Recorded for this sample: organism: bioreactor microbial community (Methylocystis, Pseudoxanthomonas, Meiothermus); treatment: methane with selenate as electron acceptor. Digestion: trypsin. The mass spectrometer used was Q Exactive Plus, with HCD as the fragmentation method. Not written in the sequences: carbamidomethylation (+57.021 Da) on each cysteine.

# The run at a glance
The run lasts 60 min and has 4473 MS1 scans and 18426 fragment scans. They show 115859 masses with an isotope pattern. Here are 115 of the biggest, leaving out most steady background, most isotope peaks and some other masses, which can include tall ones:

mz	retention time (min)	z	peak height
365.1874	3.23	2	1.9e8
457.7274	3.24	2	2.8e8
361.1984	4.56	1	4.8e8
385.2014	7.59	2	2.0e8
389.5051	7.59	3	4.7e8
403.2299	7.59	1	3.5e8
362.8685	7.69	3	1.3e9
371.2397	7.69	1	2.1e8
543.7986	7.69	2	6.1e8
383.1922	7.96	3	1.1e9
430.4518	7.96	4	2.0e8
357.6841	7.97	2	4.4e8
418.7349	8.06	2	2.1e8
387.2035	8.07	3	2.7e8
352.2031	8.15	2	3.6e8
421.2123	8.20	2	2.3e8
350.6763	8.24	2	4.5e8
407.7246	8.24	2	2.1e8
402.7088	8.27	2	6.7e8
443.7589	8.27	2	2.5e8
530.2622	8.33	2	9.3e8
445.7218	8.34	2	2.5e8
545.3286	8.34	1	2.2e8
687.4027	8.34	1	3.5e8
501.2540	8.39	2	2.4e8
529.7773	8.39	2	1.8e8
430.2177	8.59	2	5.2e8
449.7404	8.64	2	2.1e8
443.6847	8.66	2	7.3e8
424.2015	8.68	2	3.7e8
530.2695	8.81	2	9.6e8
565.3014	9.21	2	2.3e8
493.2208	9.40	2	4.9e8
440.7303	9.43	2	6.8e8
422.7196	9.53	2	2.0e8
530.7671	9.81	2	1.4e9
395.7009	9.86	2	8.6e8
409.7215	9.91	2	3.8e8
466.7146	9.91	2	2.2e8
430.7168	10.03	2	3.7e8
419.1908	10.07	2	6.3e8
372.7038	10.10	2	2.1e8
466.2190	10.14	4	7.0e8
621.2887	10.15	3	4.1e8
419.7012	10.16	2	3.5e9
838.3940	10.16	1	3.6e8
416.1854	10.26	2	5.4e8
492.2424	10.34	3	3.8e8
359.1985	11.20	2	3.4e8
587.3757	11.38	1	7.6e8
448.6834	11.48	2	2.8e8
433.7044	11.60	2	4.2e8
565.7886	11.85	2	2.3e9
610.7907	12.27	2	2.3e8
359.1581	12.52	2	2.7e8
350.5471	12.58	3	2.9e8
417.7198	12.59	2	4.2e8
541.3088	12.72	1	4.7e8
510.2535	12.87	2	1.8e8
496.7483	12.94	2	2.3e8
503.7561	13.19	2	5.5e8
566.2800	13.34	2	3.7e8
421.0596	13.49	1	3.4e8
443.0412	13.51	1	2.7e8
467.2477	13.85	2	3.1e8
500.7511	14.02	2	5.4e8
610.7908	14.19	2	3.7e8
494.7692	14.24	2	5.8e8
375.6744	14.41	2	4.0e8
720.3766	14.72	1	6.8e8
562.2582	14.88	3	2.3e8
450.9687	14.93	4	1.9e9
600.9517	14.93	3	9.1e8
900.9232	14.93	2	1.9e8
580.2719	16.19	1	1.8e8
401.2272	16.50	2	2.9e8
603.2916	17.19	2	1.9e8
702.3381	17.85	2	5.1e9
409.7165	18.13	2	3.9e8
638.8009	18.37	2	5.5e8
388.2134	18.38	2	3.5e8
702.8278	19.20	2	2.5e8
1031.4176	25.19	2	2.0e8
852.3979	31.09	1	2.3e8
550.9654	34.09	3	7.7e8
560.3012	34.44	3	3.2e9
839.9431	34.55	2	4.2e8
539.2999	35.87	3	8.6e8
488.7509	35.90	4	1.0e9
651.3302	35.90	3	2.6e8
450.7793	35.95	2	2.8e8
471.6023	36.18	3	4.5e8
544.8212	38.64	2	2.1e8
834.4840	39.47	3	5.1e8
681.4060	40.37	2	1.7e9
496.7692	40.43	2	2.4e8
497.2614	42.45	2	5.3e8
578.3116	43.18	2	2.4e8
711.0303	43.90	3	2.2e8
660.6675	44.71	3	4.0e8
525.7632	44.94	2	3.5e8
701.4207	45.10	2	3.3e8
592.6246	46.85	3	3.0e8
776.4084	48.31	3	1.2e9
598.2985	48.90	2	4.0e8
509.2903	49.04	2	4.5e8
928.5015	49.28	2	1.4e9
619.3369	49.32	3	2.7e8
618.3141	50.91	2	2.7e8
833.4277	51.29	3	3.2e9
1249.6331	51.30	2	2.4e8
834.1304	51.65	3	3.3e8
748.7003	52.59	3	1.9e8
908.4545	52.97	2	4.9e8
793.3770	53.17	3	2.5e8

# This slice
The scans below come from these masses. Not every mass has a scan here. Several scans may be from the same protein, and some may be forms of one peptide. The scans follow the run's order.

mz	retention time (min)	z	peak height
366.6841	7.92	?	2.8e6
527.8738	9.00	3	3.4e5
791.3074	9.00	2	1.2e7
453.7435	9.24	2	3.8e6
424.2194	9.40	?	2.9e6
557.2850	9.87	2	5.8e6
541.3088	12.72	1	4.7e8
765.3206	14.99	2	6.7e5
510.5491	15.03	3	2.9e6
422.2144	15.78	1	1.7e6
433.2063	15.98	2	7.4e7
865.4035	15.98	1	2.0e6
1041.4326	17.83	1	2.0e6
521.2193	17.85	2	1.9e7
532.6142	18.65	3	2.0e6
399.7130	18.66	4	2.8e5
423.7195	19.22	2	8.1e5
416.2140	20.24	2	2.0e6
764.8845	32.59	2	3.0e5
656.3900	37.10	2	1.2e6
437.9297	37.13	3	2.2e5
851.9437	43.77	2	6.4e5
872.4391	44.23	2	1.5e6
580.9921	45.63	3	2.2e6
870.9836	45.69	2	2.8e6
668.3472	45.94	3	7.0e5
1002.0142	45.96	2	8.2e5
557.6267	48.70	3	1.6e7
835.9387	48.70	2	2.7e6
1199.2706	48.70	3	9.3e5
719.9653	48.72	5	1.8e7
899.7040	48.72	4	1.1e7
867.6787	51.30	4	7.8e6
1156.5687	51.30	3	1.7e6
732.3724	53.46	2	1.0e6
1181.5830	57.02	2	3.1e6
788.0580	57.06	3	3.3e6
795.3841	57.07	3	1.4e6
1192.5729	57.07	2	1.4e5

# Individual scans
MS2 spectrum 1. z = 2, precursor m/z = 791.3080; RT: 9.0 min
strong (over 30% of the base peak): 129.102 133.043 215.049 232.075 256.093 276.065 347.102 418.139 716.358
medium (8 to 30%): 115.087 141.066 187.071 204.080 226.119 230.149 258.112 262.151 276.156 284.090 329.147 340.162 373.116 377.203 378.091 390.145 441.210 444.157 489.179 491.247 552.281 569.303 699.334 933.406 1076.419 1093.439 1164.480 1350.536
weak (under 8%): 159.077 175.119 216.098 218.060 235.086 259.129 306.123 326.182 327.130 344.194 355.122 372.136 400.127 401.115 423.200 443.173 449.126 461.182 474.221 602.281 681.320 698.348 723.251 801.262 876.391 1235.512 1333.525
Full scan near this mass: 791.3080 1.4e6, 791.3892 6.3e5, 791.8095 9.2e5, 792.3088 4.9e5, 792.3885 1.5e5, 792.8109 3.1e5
Proposed peptides:
- ACDAACGCPQNTKE (99%)
Protein: Uncharacterized protein (EHO51_14780, A0A3G8M7M2, Methylocystis rosea)
What each peak is:
b3: 347.102
y6: 716.358
b2: 232.075
b4: 418.139
Imm-C(cam): 133.043
int CD: 276.065
int PQN: 340.162
int PQ: 226.119
y9: 1093.439
a2: 204.080
y2: 276.156
y8: 933.406
y4: 491.247
int PQNT: 441.210
int PQNTK: 569.303
y6-NH3: 699.334
y10: 1164.480
int CGC: 378.091
b5: 489.179
int TK: 230.149
y12: 1350.536
a4: 390.145
y3: 377.203
y9-NH3: 1076.419
int DA: 187.071
y6-H2O: 698.348
int DA-CO: 159.077
y11: 1235.512
y4-NH3: 474.221
y7: 876.391
a5: 461.182
b4-H2O: 400.127
int NTK: 344.194
y2-NH3: 259.129
int CG: 218.060
int NTK-H2O: 326.182
int NT: 216.098
y5-NH3: 602.281
y12-NH3: 1333.525
int GCPQ: 443.173
int ACGC: 449.126

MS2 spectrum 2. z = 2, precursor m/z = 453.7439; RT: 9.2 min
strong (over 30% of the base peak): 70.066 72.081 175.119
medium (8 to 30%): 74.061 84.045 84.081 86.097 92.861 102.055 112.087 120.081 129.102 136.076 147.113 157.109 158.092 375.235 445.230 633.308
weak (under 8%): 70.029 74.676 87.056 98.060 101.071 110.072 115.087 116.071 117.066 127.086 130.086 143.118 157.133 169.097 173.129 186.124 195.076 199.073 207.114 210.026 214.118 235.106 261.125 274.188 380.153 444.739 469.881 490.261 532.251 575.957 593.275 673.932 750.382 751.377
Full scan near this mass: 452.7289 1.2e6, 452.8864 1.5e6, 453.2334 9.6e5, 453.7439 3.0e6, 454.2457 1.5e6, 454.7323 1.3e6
Proposed peptides:
- RPYDTVR (98%)
Protein: TonB-dependent receptor (EHO51_18565, A0A3G8MAD8, Methylocystis rosea)
What each peak is:
Imm-V: 72.081
Imm-P: 70.066
y1: 175.119
Imm-T: 74.061
Imm-R-NH3: 112.087
y3: 375.235
y1-H2O: 157.109
Imm-Y: 136.076
y1-NH3: 158.092
parent-NH3^2: 445.230
b5: 633.308
b4: 532.251
y6: 750.382
y2: 274.188
int PY: 261.125
parent-H2O^2: 444.739
y4: 490.261

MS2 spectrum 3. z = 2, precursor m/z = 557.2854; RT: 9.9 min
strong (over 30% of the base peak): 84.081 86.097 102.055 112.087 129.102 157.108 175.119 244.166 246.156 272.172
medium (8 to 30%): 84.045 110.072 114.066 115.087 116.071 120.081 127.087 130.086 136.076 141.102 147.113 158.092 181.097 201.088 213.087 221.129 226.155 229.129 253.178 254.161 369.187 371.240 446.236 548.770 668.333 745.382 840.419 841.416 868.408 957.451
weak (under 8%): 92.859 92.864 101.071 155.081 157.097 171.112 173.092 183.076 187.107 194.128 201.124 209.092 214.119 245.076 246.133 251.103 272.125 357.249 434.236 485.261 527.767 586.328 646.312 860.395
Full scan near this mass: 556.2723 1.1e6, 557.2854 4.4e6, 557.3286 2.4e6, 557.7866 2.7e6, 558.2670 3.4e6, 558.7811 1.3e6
Proposed peptides:
- RPDVAEAEAR (99%)
Protein: RND transporter (LMG27198_13500, A0A9W6GSY3, Methylocystis echinoides)
What each peak is:
y1: 175.119
y2: 246.156
y1-H2O: 157.108
Imm-R-NH3: 112.087
Imm-E: 102.055
y1-NH3: 158.092
b8: 868.408
b3: 369.187
b2: 254.161
Imm-E-H2O: 84.045
y7: 745.382
parent-NH3^2: 548.770
y9: 957.451
y2-NH3: 229.129
y4: 446.236
b6: 668.333
a8: 840.419
int AEA: 272.125
y8: 860.395
y6: 646.312

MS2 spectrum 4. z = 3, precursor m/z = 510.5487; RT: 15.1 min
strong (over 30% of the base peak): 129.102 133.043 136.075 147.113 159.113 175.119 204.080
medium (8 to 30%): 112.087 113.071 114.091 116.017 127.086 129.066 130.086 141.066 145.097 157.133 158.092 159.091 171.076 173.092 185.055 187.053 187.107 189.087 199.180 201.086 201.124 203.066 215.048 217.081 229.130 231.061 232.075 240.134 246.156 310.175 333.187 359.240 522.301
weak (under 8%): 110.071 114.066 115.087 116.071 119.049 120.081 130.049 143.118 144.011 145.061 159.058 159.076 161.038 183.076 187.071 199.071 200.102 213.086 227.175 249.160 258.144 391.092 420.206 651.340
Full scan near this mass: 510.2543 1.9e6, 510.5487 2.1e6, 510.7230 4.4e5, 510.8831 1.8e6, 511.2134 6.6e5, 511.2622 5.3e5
Proposed peptides:
- CAEKCDDEYLAR (99%)
Protein: Uncharacterized protein (EHO51_14780, A0A3G8M7M2, Methylocystis rosea)
What each peak is:
Imm-Y: 136.075
y1: 175.119
a1: 133.043
a2: 204.080
y2: 246.156
y3: 359.240
y1-NH3: 158.092
y4: 522.301
y2-NH3: 229.130
b2: 232.075
Imm-R-NH3: 112.087
y5: 651.340
int CDD: 391.092

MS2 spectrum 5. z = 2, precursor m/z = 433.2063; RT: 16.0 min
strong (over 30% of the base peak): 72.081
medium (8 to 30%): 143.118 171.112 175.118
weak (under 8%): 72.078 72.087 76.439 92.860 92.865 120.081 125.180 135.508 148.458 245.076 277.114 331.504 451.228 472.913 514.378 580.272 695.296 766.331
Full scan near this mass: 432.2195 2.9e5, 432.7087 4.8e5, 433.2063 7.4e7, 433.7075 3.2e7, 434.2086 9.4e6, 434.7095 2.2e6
Proposed peptides:
- VADEFER (98%)
Protein: ParA family protein (EHO51_09715, A0A3G8M5X7, Methylocystis rosea)
What each peak is:
Imm-V: 72.081
a2: 143.118
y1: 175.118
b2: 171.112
y5: 695.296
y6: 766.331
y4: 580.272
int DE: 245.076
y3: 451.228
Imm-F: 120.081

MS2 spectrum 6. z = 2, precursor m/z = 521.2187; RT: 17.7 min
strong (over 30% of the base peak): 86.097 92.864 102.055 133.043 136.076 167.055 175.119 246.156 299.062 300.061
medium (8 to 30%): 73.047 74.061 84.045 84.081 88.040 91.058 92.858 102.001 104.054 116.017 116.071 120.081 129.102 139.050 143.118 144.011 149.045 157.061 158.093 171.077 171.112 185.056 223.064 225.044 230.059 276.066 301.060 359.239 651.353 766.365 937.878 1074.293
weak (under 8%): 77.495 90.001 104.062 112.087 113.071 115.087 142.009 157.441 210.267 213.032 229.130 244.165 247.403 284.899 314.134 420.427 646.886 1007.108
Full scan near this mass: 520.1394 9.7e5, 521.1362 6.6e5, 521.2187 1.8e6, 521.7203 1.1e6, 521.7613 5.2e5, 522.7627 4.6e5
Relative to scan 4, this peptide measures about 488.20 Da lighter. The peaks in common include scan 4's y1, y2, y3 and y5.
Proposed peptides:
- CDDEYLAR (95%)
Protein: Uncharacterized protein (EHO51_14780, A0A3G8M7M2, Methylocystis rosea)
What each peak is:
a1: 133.043
y1: 175.119
Imm-L/I: 86.097
Imm-Y: 136.076
Imm-E: 102.055
y2: 246.156
Imm-E-H2O: 84.045
b2: 276.066
Imm-D: 88.040
y1-NH3: 158.093
y3: 359.239
y6: 766.365
y5: 651.353
Imm-R-NH3: 112.087
y2-NH3: 229.130

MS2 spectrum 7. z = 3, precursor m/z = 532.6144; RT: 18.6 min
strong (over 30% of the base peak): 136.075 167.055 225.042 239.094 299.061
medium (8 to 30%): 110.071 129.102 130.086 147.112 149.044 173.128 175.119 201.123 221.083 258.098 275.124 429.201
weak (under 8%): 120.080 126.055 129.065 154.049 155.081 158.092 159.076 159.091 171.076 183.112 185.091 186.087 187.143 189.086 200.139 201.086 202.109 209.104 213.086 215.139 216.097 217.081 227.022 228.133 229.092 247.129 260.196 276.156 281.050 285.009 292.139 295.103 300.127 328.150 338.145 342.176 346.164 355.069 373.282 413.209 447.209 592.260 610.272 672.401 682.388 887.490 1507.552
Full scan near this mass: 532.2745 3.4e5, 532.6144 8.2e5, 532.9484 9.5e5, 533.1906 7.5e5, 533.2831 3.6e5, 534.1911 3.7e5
Proposed peptides:
- HHATYVTNANNLIK (99%)
Protein: Superoxide dismutase (sodF, A0A9W6GV72, Methylocystis echinoides)
What each peak is:
Imm-Y: 136.075
b2: 275.124
Imm-H: 110.071
y1: 147.112
y1-NH3: 130.086
y1-H2O: 129.102
b4-H2O: 429.201
b3-H2O: 328.150
b5: 610.272
b5-H2O: 592.260
b4: 447.209
y2: 260.196
int NNL: 342.176
int NAN: 300.127
y3^2: 187.143
y6: 672.401
b3: 346.164
y8: 887.490
a2: 247.129
y3: 373.282

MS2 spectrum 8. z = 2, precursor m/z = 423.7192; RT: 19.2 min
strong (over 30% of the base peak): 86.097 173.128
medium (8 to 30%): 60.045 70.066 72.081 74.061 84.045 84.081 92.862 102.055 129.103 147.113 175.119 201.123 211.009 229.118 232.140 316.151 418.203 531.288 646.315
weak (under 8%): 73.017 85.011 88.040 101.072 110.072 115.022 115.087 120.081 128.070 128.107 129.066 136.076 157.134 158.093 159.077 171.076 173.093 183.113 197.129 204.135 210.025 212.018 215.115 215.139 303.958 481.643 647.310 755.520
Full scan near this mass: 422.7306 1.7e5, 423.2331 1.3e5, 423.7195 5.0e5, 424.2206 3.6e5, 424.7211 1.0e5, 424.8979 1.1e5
Proposed peptides:
- SLDLGEGR (75%)
Protein: Peptidase A2 domain-containing protein (EHO51_15720, A0A3G8M8F5, Methylocystis rosea), if the peptide is right
What each peak is:
Imm-L/I: 86.097
a2: 173.128
b2: 201.123
y1: 175.119
y6: 646.315
Imm-E-H2O: 84.045
y4: 418.203
y5: 531.288
b3: 316.151
Imm-E: 102.055
y2: 232.140
a1: 60.045
int LD: 229.118
Imm-D: 88.040
y1-NH3: 158.093
b2-H2O: 183.113
y2-NH3: 215.115

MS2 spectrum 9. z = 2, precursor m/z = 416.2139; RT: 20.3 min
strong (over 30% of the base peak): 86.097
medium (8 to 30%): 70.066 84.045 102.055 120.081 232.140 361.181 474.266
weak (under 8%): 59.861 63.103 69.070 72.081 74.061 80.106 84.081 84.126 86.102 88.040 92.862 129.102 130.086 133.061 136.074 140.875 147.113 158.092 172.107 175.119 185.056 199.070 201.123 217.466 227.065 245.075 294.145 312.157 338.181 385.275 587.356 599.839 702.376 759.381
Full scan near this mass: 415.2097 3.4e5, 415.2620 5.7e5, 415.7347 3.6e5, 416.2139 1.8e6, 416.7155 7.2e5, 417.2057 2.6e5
Proposed peptides:
- EDILEGR (95%)
Protein: ABC transporter substrate-binding protein (EHO51_13675, A0A3G8M6Q7, Methylocystis rosea)
What each peak is:
Imm-L/I: 86.097
y4: 474.266
y2: 232.140
y3: 361.181
a1: 102.055
Imm-E-H2O: 84.045
Imm-D: 88.040
y1-NH3: 158.092
y1: 175.119
b2: 245.075
y5: 587.356
b2-H2O: 227.065
y6: 702.376

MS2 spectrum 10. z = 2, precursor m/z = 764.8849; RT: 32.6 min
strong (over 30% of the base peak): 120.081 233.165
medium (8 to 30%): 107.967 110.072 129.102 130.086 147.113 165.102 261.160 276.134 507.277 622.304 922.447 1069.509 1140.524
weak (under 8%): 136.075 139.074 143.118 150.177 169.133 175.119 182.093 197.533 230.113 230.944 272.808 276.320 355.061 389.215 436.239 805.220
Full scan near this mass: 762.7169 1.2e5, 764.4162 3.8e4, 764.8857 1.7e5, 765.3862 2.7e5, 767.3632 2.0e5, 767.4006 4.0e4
Proposed peptides:
- LFQAFTQADASTTK (99%)
Protein: histidine kinase (LMG27198_27670, A0A9W6GVR5, Methylocystis echinoides)
What each peak is:
Imm-F: 120.081
a2: 233.165
y1-H2O: 129.102
y1: 147.113
int FQ: 276.134
b2: 261.160
y5: 507.277
y9: 922.447
y1-NH3: 130.086
y10: 1069.509
y6: 622.304
y4: 436.239
b3: 389.215
int TQ: 230.113

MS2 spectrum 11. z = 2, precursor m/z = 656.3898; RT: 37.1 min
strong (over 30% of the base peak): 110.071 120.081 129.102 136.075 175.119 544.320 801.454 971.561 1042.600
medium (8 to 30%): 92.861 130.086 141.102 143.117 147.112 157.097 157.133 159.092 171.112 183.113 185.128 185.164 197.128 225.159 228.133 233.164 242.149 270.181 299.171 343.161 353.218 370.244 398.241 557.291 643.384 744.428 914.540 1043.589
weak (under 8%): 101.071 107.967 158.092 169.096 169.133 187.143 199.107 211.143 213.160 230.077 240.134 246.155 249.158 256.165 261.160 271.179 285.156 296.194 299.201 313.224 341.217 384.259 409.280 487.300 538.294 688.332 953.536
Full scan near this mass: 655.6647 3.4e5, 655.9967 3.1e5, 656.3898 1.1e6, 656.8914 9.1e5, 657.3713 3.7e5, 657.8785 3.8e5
Proposed peptides:
- VGIAGLGTVGAAVAR (99%)
Protein: Homoserine dehydrogenase (LMG27198_15530, A0A9W6GT53, Methylocystis echinoides)
What each peak is:
y9: 801.454
y11: 971.561
y1: 175.119
y12: 1042.600
y6: 544.320
a2: 129.102
int GIAG: 299.171
b3: 270.181
int GIA: 242.149
b5: 398.241
a5: 370.244
y10: 914.540
y7: 643.384
y8: 744.428
b2: 157.097
int GLG: 228.133
y5: 487.300
y2: 246.155
y1-NH3: 158.092
b4: 341.217
a4: 313.224
y11-H2O: 953.536

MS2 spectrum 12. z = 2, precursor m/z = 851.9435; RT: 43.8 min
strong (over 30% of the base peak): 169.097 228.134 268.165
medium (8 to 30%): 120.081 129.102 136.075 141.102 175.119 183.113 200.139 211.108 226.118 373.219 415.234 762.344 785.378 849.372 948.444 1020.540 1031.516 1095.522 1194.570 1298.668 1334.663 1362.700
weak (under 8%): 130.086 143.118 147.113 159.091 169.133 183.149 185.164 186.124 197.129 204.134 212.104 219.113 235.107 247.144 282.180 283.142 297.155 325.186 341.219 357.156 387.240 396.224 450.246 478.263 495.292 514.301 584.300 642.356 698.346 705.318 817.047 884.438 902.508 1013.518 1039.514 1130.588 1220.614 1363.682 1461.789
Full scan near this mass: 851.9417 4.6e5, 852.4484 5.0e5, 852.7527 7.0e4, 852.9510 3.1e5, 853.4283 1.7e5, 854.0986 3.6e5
Proposed peptides:
- LNIPAVFVSGGPM[Oxidation]EAGK (99%)
Protein: Dihydroxy-acid dehydratase (ilvD, A0ABX6EFF4, Methylocystis rosea)
What each peak is:
b2: 228.134
int PAV: 268.165
y9: 849.372
y14-CH4SO: 1298.668
y9-CH4SO: 785.378
y11: 1095.522
int PAVF: 415.234
Imm-F: 120.081
b2-NH3: 211.108
y10: 948.444
y1-H2O: 129.102
a2: 200.139
y11-CH4SO: 1031.516
y8: 762.344
y12: 1194.570
y8-CH4SO: 698.346
y2: 204.134
y12-CH4SO: 1130.588
b3: 341.219
int NIP: 325.186
int IPA: 282.180
y6-CH4SO: 584.300
int PAVFV: 514.301
y1: 147.113
y1-NH3: 130.086
int NIPA: 396.224
y7: 705.318
int GGP: 212.104
y2-H2O: 186.124

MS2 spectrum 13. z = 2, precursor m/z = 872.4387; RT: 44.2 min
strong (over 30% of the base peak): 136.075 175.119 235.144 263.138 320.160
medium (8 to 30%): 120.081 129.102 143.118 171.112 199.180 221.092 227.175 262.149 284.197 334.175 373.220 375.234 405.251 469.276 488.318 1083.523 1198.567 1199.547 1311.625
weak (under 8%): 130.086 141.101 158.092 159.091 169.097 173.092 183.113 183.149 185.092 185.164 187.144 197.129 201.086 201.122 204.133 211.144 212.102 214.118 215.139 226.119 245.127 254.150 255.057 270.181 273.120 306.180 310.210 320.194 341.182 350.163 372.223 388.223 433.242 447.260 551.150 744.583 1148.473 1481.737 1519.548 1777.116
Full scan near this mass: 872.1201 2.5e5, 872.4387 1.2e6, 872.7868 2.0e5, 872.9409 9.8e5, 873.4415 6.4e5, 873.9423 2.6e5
Proposed peptides:
- VYGILN[Deamidated]GTCNYILSR (99%)
Protein: Homoserine dehydrogenase (LMG27198_15530, A0A9W6GT53, Methylocystis echinoides)
What each peak is:
b3: 320.160
Imm-Y: 136.075
a2: 235.144
b2: 263.138
y1: 175.119
int GI-CO: 143.118
int IL-CO: 199.180
int YG: 221.092
y2: 262.149
a4: 405.251
int YGI: 334.175
int GI: 171.112
y9: 1083.523
int IL: 227.175
y3: 375.234
int GIL: 284.197
y4: 488.318
y11: 1311.625
b4: 433.242
y13: 1481.737
b2-H2O: 245.127
y1-NH3: 158.092
int LS-H2O: 183.113
int LS: 201.122
int YGIL: 447.260

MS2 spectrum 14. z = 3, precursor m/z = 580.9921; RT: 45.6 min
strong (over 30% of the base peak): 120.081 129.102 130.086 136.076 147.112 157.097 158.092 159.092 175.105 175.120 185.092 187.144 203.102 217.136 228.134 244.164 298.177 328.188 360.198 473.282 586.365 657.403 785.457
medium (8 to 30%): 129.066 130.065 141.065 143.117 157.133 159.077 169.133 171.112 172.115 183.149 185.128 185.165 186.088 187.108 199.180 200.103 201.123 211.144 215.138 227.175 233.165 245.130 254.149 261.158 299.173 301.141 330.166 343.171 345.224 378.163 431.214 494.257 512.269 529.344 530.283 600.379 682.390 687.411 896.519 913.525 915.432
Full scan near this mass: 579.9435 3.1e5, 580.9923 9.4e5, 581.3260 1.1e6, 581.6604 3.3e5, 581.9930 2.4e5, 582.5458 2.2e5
Proposed peptides:
- TTLDVLNAQQALLNAR (99%)
Protein: Channel protein TolC (LMG27198_21730, A0A9W6GUK4, Methylocystis echinoides)
What each peak is:
y1: 175.120
y6: 657.403
b2: 203.102
y4: 473.282
y5: 586.365
b2-H2O: 185.092
y7: 785.457
a2: 175.105
y1-NH3: 158.092
y3: 360.198
int LDV: 328.188
b3-H2O: 298.177
b4: 431.214
b5: 530.283
y8: 913.525
int TLD: 330.166
int LNA: 299.173
y3-NH3: 343.171
b5-H2O: 512.269

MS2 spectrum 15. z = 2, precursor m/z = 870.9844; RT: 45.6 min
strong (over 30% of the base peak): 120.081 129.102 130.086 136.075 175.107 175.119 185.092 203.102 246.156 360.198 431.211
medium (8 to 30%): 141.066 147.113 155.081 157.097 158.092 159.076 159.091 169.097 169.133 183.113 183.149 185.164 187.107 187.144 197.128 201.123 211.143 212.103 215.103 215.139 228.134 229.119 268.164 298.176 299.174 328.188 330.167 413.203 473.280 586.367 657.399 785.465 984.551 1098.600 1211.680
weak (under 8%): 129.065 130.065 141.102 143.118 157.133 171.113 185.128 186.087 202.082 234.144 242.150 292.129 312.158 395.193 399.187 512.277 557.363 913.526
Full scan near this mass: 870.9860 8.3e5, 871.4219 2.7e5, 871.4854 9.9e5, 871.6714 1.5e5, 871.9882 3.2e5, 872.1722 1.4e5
Same neutral mass as scan 14, in a different charge state and at about the same time. Recurring here: scan 14's b4, y1, y3, y4, y5, y6, y7 and y8.
Proposed peptides:
- TTLDVLNAQQALLNAR (99%)
Protein: Channel protein TolC (LMG27198_21730, A0A9W6GUK4, Methylocystis echinoides)
What each peak is:
b2-H2O: 185.092
b2: 203.102
y1: 175.119
a2: 175.107
b4: 431.211
y3: 360.198
y2: 246.156
b3-H2O: 298.176
int DV: 215.103
int TLD: 330.167
y10: 1098.600
int DV-CO: 187.107
int TL-CO: 187.144
int TL: 215.139
y7: 785.465
y4: 473.280
int TL-H2O: 197.128
y11: 1211.680
int LN: 228.134
int LD-CO: 201.123
int LD: 229.119
y9: 984.551
y1-NH3: 158.092
y5: 586.367
b4-H2O: 413.203
y6: 657.399
int LDV: 328.188
int AL: 185.128
int AL-CO: 157.133
y8: 913.526
int NA: 186.087
b5-H2O: 512.277
int TLD-H2O: 312.158

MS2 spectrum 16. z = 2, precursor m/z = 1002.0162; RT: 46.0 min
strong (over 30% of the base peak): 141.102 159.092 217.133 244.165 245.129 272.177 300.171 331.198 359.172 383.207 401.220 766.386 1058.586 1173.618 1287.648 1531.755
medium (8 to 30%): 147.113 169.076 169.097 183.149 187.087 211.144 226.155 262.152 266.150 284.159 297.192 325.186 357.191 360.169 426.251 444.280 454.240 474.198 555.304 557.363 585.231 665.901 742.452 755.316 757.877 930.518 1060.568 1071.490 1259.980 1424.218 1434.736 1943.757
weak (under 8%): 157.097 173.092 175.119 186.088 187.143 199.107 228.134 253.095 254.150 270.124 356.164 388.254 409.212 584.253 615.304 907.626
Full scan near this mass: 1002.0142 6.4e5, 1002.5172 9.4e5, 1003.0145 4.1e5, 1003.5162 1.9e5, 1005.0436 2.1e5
Proposed peptides:
- LWTAPFNN[Deamidated]GASTGQLLSPK (99%)
Protein: TonB-dependent receptor (EHO51_18565, A0A3G8MAD8, Methylocystis rosea)
What each peak is:
b2: 300.171
y2: 244.165
y11: 1058.586
b3-H2O: 383.207
int PF-CO: 217.133
int AP-CO: 141.102
y3: 331.198
int PF: 245.129
a2: 272.177
y15: 1531.755
y12: 1173.618
b3: 401.220
Imm-W: 159.092
y13: 1287.648
int WTA: 359.172
y15^2: 766.386
y1: 147.113
int PFNN[Deamidated]: 474.198
y9: 930.518
y14: 1434.736
b4-H2O: 454.240
y5: 557.363
y7: 742.452
int AP: 169.097
y2-H2O: 226.155
y4: 444.280
y15-NH3^2: 757.877
int TA: 173.092
int GQ: 186.088

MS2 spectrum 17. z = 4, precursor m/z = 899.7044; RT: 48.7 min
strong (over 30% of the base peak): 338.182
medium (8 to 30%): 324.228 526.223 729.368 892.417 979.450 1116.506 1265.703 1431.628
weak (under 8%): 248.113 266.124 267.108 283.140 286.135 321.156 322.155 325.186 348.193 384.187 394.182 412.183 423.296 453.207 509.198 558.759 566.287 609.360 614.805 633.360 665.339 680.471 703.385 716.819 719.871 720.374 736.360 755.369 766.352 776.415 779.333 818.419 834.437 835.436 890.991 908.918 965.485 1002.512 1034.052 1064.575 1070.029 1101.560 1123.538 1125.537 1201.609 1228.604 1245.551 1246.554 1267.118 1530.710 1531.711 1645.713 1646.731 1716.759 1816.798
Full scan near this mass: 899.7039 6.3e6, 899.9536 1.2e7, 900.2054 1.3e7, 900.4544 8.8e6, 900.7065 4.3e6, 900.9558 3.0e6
Proposed peptides:
- KTPNAENPLVHGAQPLLVADVWEHSYYIDYR (99%)
Protein: Superoxide dismutase (sodF, A0A9W6GV72, Methylocystis echinoides)
What each peak is:
y2: 338.182
y7: 979.450
y8: 1116.506
y5: 729.368
y10: 1431.628
y6: 892.417
int PLL: 324.228
int PNAEN: 526.223
y13: 1716.759
y9 M+1: 1246.554
int HGAQ: 394.182
int PNA: 283.140
int PLLVAD: 609.360
y9: 1245.551
y17^2: 1070.029
int PNAE: 412.183
b7: 755.369
y3: 453.207
b10: 1064.575
y11 M+1: 1531.711
y2-NH3: 321.156
y8^2: 558.759
b14-H2O^2: 720.374
int PLLV: 423.296
y11: 1530.710
y4: 566.287
b16^2: 834.437
y18-NH3^2: 1125.537
b17^2: 890.991
int NPL: 325.186
int HGA: 266.124
b13^2: 665.339
y12: 1645.713
int EH: 267.108
int TPNA: 384.187
b11: 1201.609

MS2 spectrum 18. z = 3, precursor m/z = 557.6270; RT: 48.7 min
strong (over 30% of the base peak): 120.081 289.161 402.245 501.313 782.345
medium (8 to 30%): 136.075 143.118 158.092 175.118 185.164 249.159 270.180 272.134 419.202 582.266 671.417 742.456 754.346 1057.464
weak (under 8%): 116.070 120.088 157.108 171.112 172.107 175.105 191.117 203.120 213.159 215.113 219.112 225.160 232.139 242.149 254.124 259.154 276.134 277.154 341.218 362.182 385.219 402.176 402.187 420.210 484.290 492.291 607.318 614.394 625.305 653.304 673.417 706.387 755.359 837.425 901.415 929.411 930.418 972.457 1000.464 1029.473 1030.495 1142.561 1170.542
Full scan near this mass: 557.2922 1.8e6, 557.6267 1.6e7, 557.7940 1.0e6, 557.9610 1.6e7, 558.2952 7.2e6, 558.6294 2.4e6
Proposed peptides:
- RFDYAEFAGIVIGGR (99%)
Protein: C-type cytochrome, methanol metabolism-related (F7D13_10895, A0ABX6EP56, Methylocystis rosea)
What each peak is:
Imm-F: 120.081
y5: 501.313
y4: 402.245
y3: 289.161
b6: 782.345
y7: 671.417
y1: 175.118
Imm-Y: 136.075
int IV-CO: 185.164
b3: 419.202
y1-NH3: 158.092
int GI-CO: 143.118
y3-NH3: 272.134
b9: 1057.464
b4: 582.266
a6: 754.346
y8: 742.456
int GIV: 270.180
b5: 653.304
int GI: 171.112
b7 M+1: 930.418
y4-NH3: 385.219
b7: 929.411
y2-NH3: 215.113
int IV: 213.159
y6: 614.394
int FA-CO: 191.117
a7: 901.415
y2: 232.139
int AGI: 242.149
int FA: 219.112
int AGIV: 341.218
y1-H2O: 157.108
a9: 1029.473
b3-NH3: 402.176
int FAG: 276.134
y5-NH3: 484.290
a5: 625.305

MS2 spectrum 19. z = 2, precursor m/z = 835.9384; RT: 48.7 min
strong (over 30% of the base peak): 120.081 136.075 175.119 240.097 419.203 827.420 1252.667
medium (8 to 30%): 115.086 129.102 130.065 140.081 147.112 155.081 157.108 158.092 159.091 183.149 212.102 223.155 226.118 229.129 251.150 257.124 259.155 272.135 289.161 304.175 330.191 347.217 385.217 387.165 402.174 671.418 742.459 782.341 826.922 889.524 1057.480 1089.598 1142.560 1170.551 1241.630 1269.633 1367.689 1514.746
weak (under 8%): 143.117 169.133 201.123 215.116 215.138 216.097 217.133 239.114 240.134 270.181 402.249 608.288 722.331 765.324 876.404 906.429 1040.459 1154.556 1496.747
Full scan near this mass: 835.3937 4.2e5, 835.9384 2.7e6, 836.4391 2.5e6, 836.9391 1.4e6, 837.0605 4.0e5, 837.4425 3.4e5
Same neutral mass as scan 18, in a different charge state and at about the same time. Recurring here: that scan's b3, b6, b9, y1, y3, y4, y7 and y8.
Proposed peptides:
- RFDYAEFAGIVIGGR (99%)
Protein: C-type cytochrome, methanol metabolism-related (F7D13_10895, A0ABX6EP56, Methylocystis rosea)
What each peak is:
parent-NH3^2: 827.420
b3: 419.203
y12: 1252.667
Imm-F: 120.081
y1: 175.119
Imm-Y: 136.075
b9: 1057.480
y1-NH3: 158.092
y9: 889.524
b3-NH3: 402.174
b10: 1170.551
y1-H2O: 157.108
y14: 1514.746
y11: 1089.598
b6: 782.341
y3-NH3: 272.135
b11: 1269.633
y8: 742.459
b2: 304.175
parent-H2O^2: 826.922
y4-NH3: 385.217
a11: 1241.630
y3: 289.161
a10: 1142.560
y13: 1367.689
y7: 671.418
b14: 1496.747
int GIV: 270.181
y4: 402.249
y2-NH3: 215.116
b6-NH3: 765.324

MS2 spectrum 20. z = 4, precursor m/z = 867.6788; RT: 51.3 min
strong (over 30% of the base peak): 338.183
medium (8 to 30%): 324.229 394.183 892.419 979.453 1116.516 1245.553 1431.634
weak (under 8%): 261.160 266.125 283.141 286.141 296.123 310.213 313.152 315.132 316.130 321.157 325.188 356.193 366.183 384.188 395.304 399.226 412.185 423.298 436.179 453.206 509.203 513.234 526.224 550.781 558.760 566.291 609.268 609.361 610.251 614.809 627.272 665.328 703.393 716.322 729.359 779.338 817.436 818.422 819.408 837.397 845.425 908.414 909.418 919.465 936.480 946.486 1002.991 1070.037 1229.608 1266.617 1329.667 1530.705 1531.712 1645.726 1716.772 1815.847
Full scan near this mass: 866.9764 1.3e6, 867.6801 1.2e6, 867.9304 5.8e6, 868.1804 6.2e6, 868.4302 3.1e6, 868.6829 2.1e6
Compared with scan 17, the neutral mass is about 128.10 Da lighter. Shared peaks include that scan's y8, y8^2, y9, y10, y11, y12, y13 and y17^2. Moved by the same mass: scan 17's b7 to 627.272 (b6 here), b10 to 936.480 (b9 here).
Proposed peptides:
- TPNAENPLVHGAQPLLVADVWEHSYYIDYR (99%)
Protein: Superoxide dismutase (sodF, A0A9W6GV72, Methylocystis echinoides)
What each peak is:
y2: 338.183
y7: 979.453
y8: 1116.516
int PLL: 324.229
int HGAQ: 394.183
y6: 892.419
y10: 1431.634
y9: 1245.553
int PNA: 283.141
b6: 627.272
int PNAEN: 526.224
int PLLVAD: 609.361
b4: 384.188
y2-NH3: 321.157
b13^2: 665.328
int NAE: 315.132
y13: 1716.772
y5: 729.359
b5: 513.234
b16-NH3^2: 818.422
int NPL: 325.188
y3: 453.206
b3: 313.152
y17^2: 1070.037
y4: 566.291
y8^2: 558.760
int HGA: 266.125
y21^2: 1266.617
y12: 1645.726
b13: 1329.667
int PLLV: 423.298
b8: 837.397
y11 M+1: 1531.712
int VAD: 286.141
int PNAE: 412.185
b9-NH3: 919.465
int LVAD: 399.226
y10^2: 716.322
b9: 936.480
int WE: 316.130
y11: 1530.705
b6-NH3: 610.251
b8-H2O: 819.408
b4-H2O: 366.183
int PLV: 310.213
b3-NH3: 296.123
y3-NH3: 436.179
b6-H2O: 609.268
a4: 356.193
y14^2: 908.414
y14: 1815.847

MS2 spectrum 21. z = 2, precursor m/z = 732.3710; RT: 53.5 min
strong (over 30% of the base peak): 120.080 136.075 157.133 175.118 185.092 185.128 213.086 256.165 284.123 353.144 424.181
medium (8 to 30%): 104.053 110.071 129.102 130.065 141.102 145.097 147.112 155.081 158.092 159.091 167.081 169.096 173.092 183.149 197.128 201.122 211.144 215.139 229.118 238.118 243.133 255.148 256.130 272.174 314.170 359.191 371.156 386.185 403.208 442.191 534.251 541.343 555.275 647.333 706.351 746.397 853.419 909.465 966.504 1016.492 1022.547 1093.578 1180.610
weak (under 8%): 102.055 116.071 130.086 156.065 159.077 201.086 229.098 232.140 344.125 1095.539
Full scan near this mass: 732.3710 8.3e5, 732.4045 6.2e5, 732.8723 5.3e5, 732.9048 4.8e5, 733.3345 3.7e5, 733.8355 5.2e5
Proposed peptides:
- [Delta:H(2)C(2)]-DGATALYVLMPMR (80%)
Protein: Beta sliding clamp (F7D13_08615, A0ABX6EIX3, Methylocystis rosea), if the peptide is right
What each peak is:
y1: 175.118
b5-H2O: 424.181
b4-H2O: 353.144
Imm-Y: 136.075
b4: 371.156
y7: 909.465
y3: 403.208
y8: 1022.547
b5: 442.191
y3-NH3: 386.185
y4: 534.251
y6: 746.397
y1-NH3: 158.092
b6: 555.275
y5: 647.333
Imm-M: 104.053
y9: 1093.578

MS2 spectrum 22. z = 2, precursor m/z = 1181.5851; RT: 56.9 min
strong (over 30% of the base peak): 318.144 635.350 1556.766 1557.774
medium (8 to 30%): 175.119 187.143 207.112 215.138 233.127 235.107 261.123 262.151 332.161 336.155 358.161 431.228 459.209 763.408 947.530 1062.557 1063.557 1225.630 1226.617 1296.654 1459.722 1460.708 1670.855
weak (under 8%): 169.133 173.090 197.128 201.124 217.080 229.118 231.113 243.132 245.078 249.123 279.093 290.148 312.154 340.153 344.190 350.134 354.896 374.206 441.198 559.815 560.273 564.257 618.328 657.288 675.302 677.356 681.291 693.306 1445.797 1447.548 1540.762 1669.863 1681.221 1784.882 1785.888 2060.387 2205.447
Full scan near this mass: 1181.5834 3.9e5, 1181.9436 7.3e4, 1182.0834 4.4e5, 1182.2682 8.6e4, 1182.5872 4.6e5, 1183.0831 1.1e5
Proposed peptides:
- SFTLEDLPYAYDALQPYLSR (99%)
Protein: Superoxide dismutase (sodF, A0A9W6GV72, Methylocystis echinoides)
What each peak is:
y13 M+1: 1557.774
y13: 1556.766
y5: 635.350
b3-H2O: 318.144
y8: 947.530
a2: 207.112
b3: 336.155
int TL-CO: 187.143
int TL: 215.138
b4-H2O: 431.228
int PY-CO: 233.127
y10: 1225.630
b2: 235.107
int PY: 261.123
int TLED: 459.209
int PYA: 332.161
int LED: 358.161
y1: 175.119
y6: 763.408
y9 M+1: 1063.557
y11: 1296.654
y9: 1062.557
y2: 262.151
y12: 1459.722
int LE: 243.132
y14: 1669.863
b5-H2O: 560.273
b6-H2O: 675.302
b6: 693.306
int FT-H2O: 231.113
y15 M+1: 1785.888
int AYD: 350.134
y5-NH3: 618.328
int LS: 201.124
int PYAYDA: 681.291
int TL-H2O: 197.128
int ED: 245.078
int FT: 249.123
y15: 1784.882
int LPY: 374.206
int LED-H2O: 340.153
int DL: 229.118
int ED-CO: 217.080

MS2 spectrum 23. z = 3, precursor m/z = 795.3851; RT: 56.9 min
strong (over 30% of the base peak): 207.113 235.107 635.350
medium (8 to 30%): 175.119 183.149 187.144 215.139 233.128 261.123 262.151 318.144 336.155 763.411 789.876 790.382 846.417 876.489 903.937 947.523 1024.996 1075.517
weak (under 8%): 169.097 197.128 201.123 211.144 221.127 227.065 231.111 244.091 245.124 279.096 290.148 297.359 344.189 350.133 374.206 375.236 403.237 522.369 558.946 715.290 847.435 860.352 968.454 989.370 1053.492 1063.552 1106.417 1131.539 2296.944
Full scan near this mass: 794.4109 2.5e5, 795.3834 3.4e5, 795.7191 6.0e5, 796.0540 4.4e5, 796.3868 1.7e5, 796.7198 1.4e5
Against scan 22, this peptide measures about 21.98 Da heavier. Recurring here: that scan's b2, b3, y1, y2, y5, y6 and y8.
Proposed peptides:
- SFTLEDLPYAYDALQPYLSR, carrying a sodium ion in place of a proton (+21.982 Da) at an undetermined site (90%)
Protein: Superoxide dismutase (sodF, A0A9W6GV72, Methylocystis echinoides)
What each peak is:
a2: 207.113
y5: 635.350
b2: 235.107
y1: 175.119
b3-H2O: 318.144
int TL-CO: 187.144
y14^2: 846.417
int PY: 261.123
int PY-CO: 233.128
b3: 336.155
y13^2 M+1: 790.382
y8: 947.523
int TL: 215.139
y6: 763.411
y15^2: 903.937
y18^2: 1075.517
int LP-CO: 183.149
y2: 262.151
y13^2: 789.876
y7: 876.489
y17^2: 1024.996
y16^2: 968.454
int TL-H2O: 197.128
y3: 375.236
int LP: 211.144
int LPY: 374.206
y2-NH3: 245.124
int LS: 201.123

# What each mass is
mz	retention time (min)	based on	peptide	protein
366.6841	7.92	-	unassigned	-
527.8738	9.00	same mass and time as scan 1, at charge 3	ACDAACGCPQNTKE	Uncharacterized protein (A0A3G8M7M2)
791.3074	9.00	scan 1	ACDAACGCPQNTKE	Uncharacterized protein (A0A3G8M7M2)
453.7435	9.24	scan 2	RPYDTVR	TonB-dependent receptor (A0A3G8MAD8)
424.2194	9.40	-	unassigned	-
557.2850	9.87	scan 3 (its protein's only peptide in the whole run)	RPDVAEAEAR	RND transporter (A0A9W6GSY3) (rests on one peptide)
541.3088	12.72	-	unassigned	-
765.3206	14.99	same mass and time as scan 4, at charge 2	CAEKCDDEYLAR	Uncharacterized protein (A0A3G8M7M2)
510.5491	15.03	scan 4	CAEKCDDEYLAR	Uncharacterized protein (A0A3G8M7M2)
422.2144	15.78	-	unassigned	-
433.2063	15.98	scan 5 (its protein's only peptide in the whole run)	VADEFER	ParA family protein (A0A3G8M5X7) (rests on one peptide)
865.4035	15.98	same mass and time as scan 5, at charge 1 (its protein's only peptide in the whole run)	VADEFER	ParA family protein (A0A3G8M5X7) (rests on one peptide)
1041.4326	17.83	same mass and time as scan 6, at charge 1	CDDEYLAR	Uncharacterized protein (A0A3G8M7M2)
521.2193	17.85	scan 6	CDDEYLAR	Uncharacterized protein (A0A3G8M7M2)
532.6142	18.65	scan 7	HHATYVTNANNLIK	sodF
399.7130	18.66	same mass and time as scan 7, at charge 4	HHATYVTNANNLIK	sodF
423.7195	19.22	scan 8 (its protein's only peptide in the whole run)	SLDLGEGR (uncertain)	Peptidase A2 domain-containing protein (A0A3G8M8F5), if the peptide is right (rests on one peptide)
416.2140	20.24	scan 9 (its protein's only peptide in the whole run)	EDILEGR	ABC transporter substrate-binding protein (A0A3G8M6Q7) (rests on one peptide)
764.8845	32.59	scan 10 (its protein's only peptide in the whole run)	LFQAFTQADASTTK	histidine kinase (A0A9W6GVR5) (rests on one peptide)
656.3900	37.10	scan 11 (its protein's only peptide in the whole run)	VGIAGLGTVGAAVAR	Homoserine dehydrogenase (A0A9W6GT53) (rests on one peptide)
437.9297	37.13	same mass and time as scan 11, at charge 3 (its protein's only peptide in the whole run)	VGIAGLGTVGAAVAR	Homoserine dehydrogenase (A0A9W6GT53) (rests on one peptide)
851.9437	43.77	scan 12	LNIPAVFVSGGPM[Oxidation]EAGK	ilvD
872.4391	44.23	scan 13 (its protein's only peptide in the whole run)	VYGILN[Deamidated]GTCNYILSR	Homoserine dehydrogenase (A0A9W6GT53) (rests on one peptide)
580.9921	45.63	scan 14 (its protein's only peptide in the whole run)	TTLDVLNAQQALLNAR	Channel protein TolC (A0A9W6GUK4) (rests on one peptide)
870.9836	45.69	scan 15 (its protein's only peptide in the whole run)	TTLDVLNAQQALLNAR	Channel protein TolC (A0A9W6GUK4) (rests on one peptide)
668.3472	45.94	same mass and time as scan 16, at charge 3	LWTAPFNN[Deamidated]GASTGQLLSPK	TonB-dependent receptor (A0A3G8MAD8)
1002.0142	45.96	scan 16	LWTAPFNN[Deamidated]GASTGQLLSPK	TonB-dependent receptor (A0A3G8MAD8)
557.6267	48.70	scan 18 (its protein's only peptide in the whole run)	RFDYAEFAGIVIGGR	C-type cytochrome, methanol metabolism-related (A0ABX6EP56) (rests on one peptide)
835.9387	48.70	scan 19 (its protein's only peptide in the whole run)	RFDYAEFAGIVIGGR	C-type cytochrome, methanol metabolism-related (A0ABX6EP56) (rests on one peptide)
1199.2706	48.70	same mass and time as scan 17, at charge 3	KTPNAENPLVHGAQPLLVADVWEHSYYIDYR	sodF
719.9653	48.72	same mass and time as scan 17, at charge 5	KTPNAENPLVHGAQPLLVADVWEHSYYIDYR	sodF
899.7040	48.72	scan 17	KTPNAENPLVHGAQPLLVADVWEHSYYIDYR	sodF
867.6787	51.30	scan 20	TPNAENPLVHGAQPLLVADVWEHSYYIDYR	sodF
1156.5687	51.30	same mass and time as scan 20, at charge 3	TPNAENPLVHGAQPLLVADVWEHSYYIDYR	sodF
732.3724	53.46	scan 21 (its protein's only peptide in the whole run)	[Delta:H(2)C(2)]-DGATALYVLMPMR (uncertain)	Beta sliding clamp (A0ABX6EIX3), if the peptide is right (rests on one peptide)
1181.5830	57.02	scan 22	SFTLEDLPYAYDALQPYLSR	sodF
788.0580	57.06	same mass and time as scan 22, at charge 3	SFTLEDLPYAYDALQPYLSR	sodF
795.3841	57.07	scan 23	SFTLEDLPYAYDALQPYLSR, carrying a sodium ion in place of a proton (+21.982 Da) at an undetermined site	sodF
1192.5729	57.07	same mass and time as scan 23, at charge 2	SFTLEDLPYAYDALQPYLSR plus a sodium ion in place of a proton (+21.982 Da), site not determined	sodF

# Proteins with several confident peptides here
- Scans 1, 4 and 6: 3 peptides of Uncharacterized protein (EHO51_14780, A0A3G8M7M2, Methylocystis rosea). These scans cover residues 37-48 and 65-78 of its 79 residues.
- Scans 2 and 16: 2 peptides of TonB-dependent receptor (EHO51_18565, A0A3G8MAD8, Methylocystis rosea). These scans cover residues 415-421 and 484-502 of its 822 residues.
- Scans 7, 17, 20, 22 and 23: 4 peptides of Superoxide dismutase (sodF, A0A9W6GV72, Methylocystis echinoides). These scans cover residues 2-21, 31-44 and 140-170 of its 198 residues.
- Scans 11 and 13: 2 peptides of Homoserine dehydrogenase (LMG27198_15530, A0A9W6GT53, Methylocystis echinoides). These scans cover residues 7-21 and 156-170 of its 432 residues.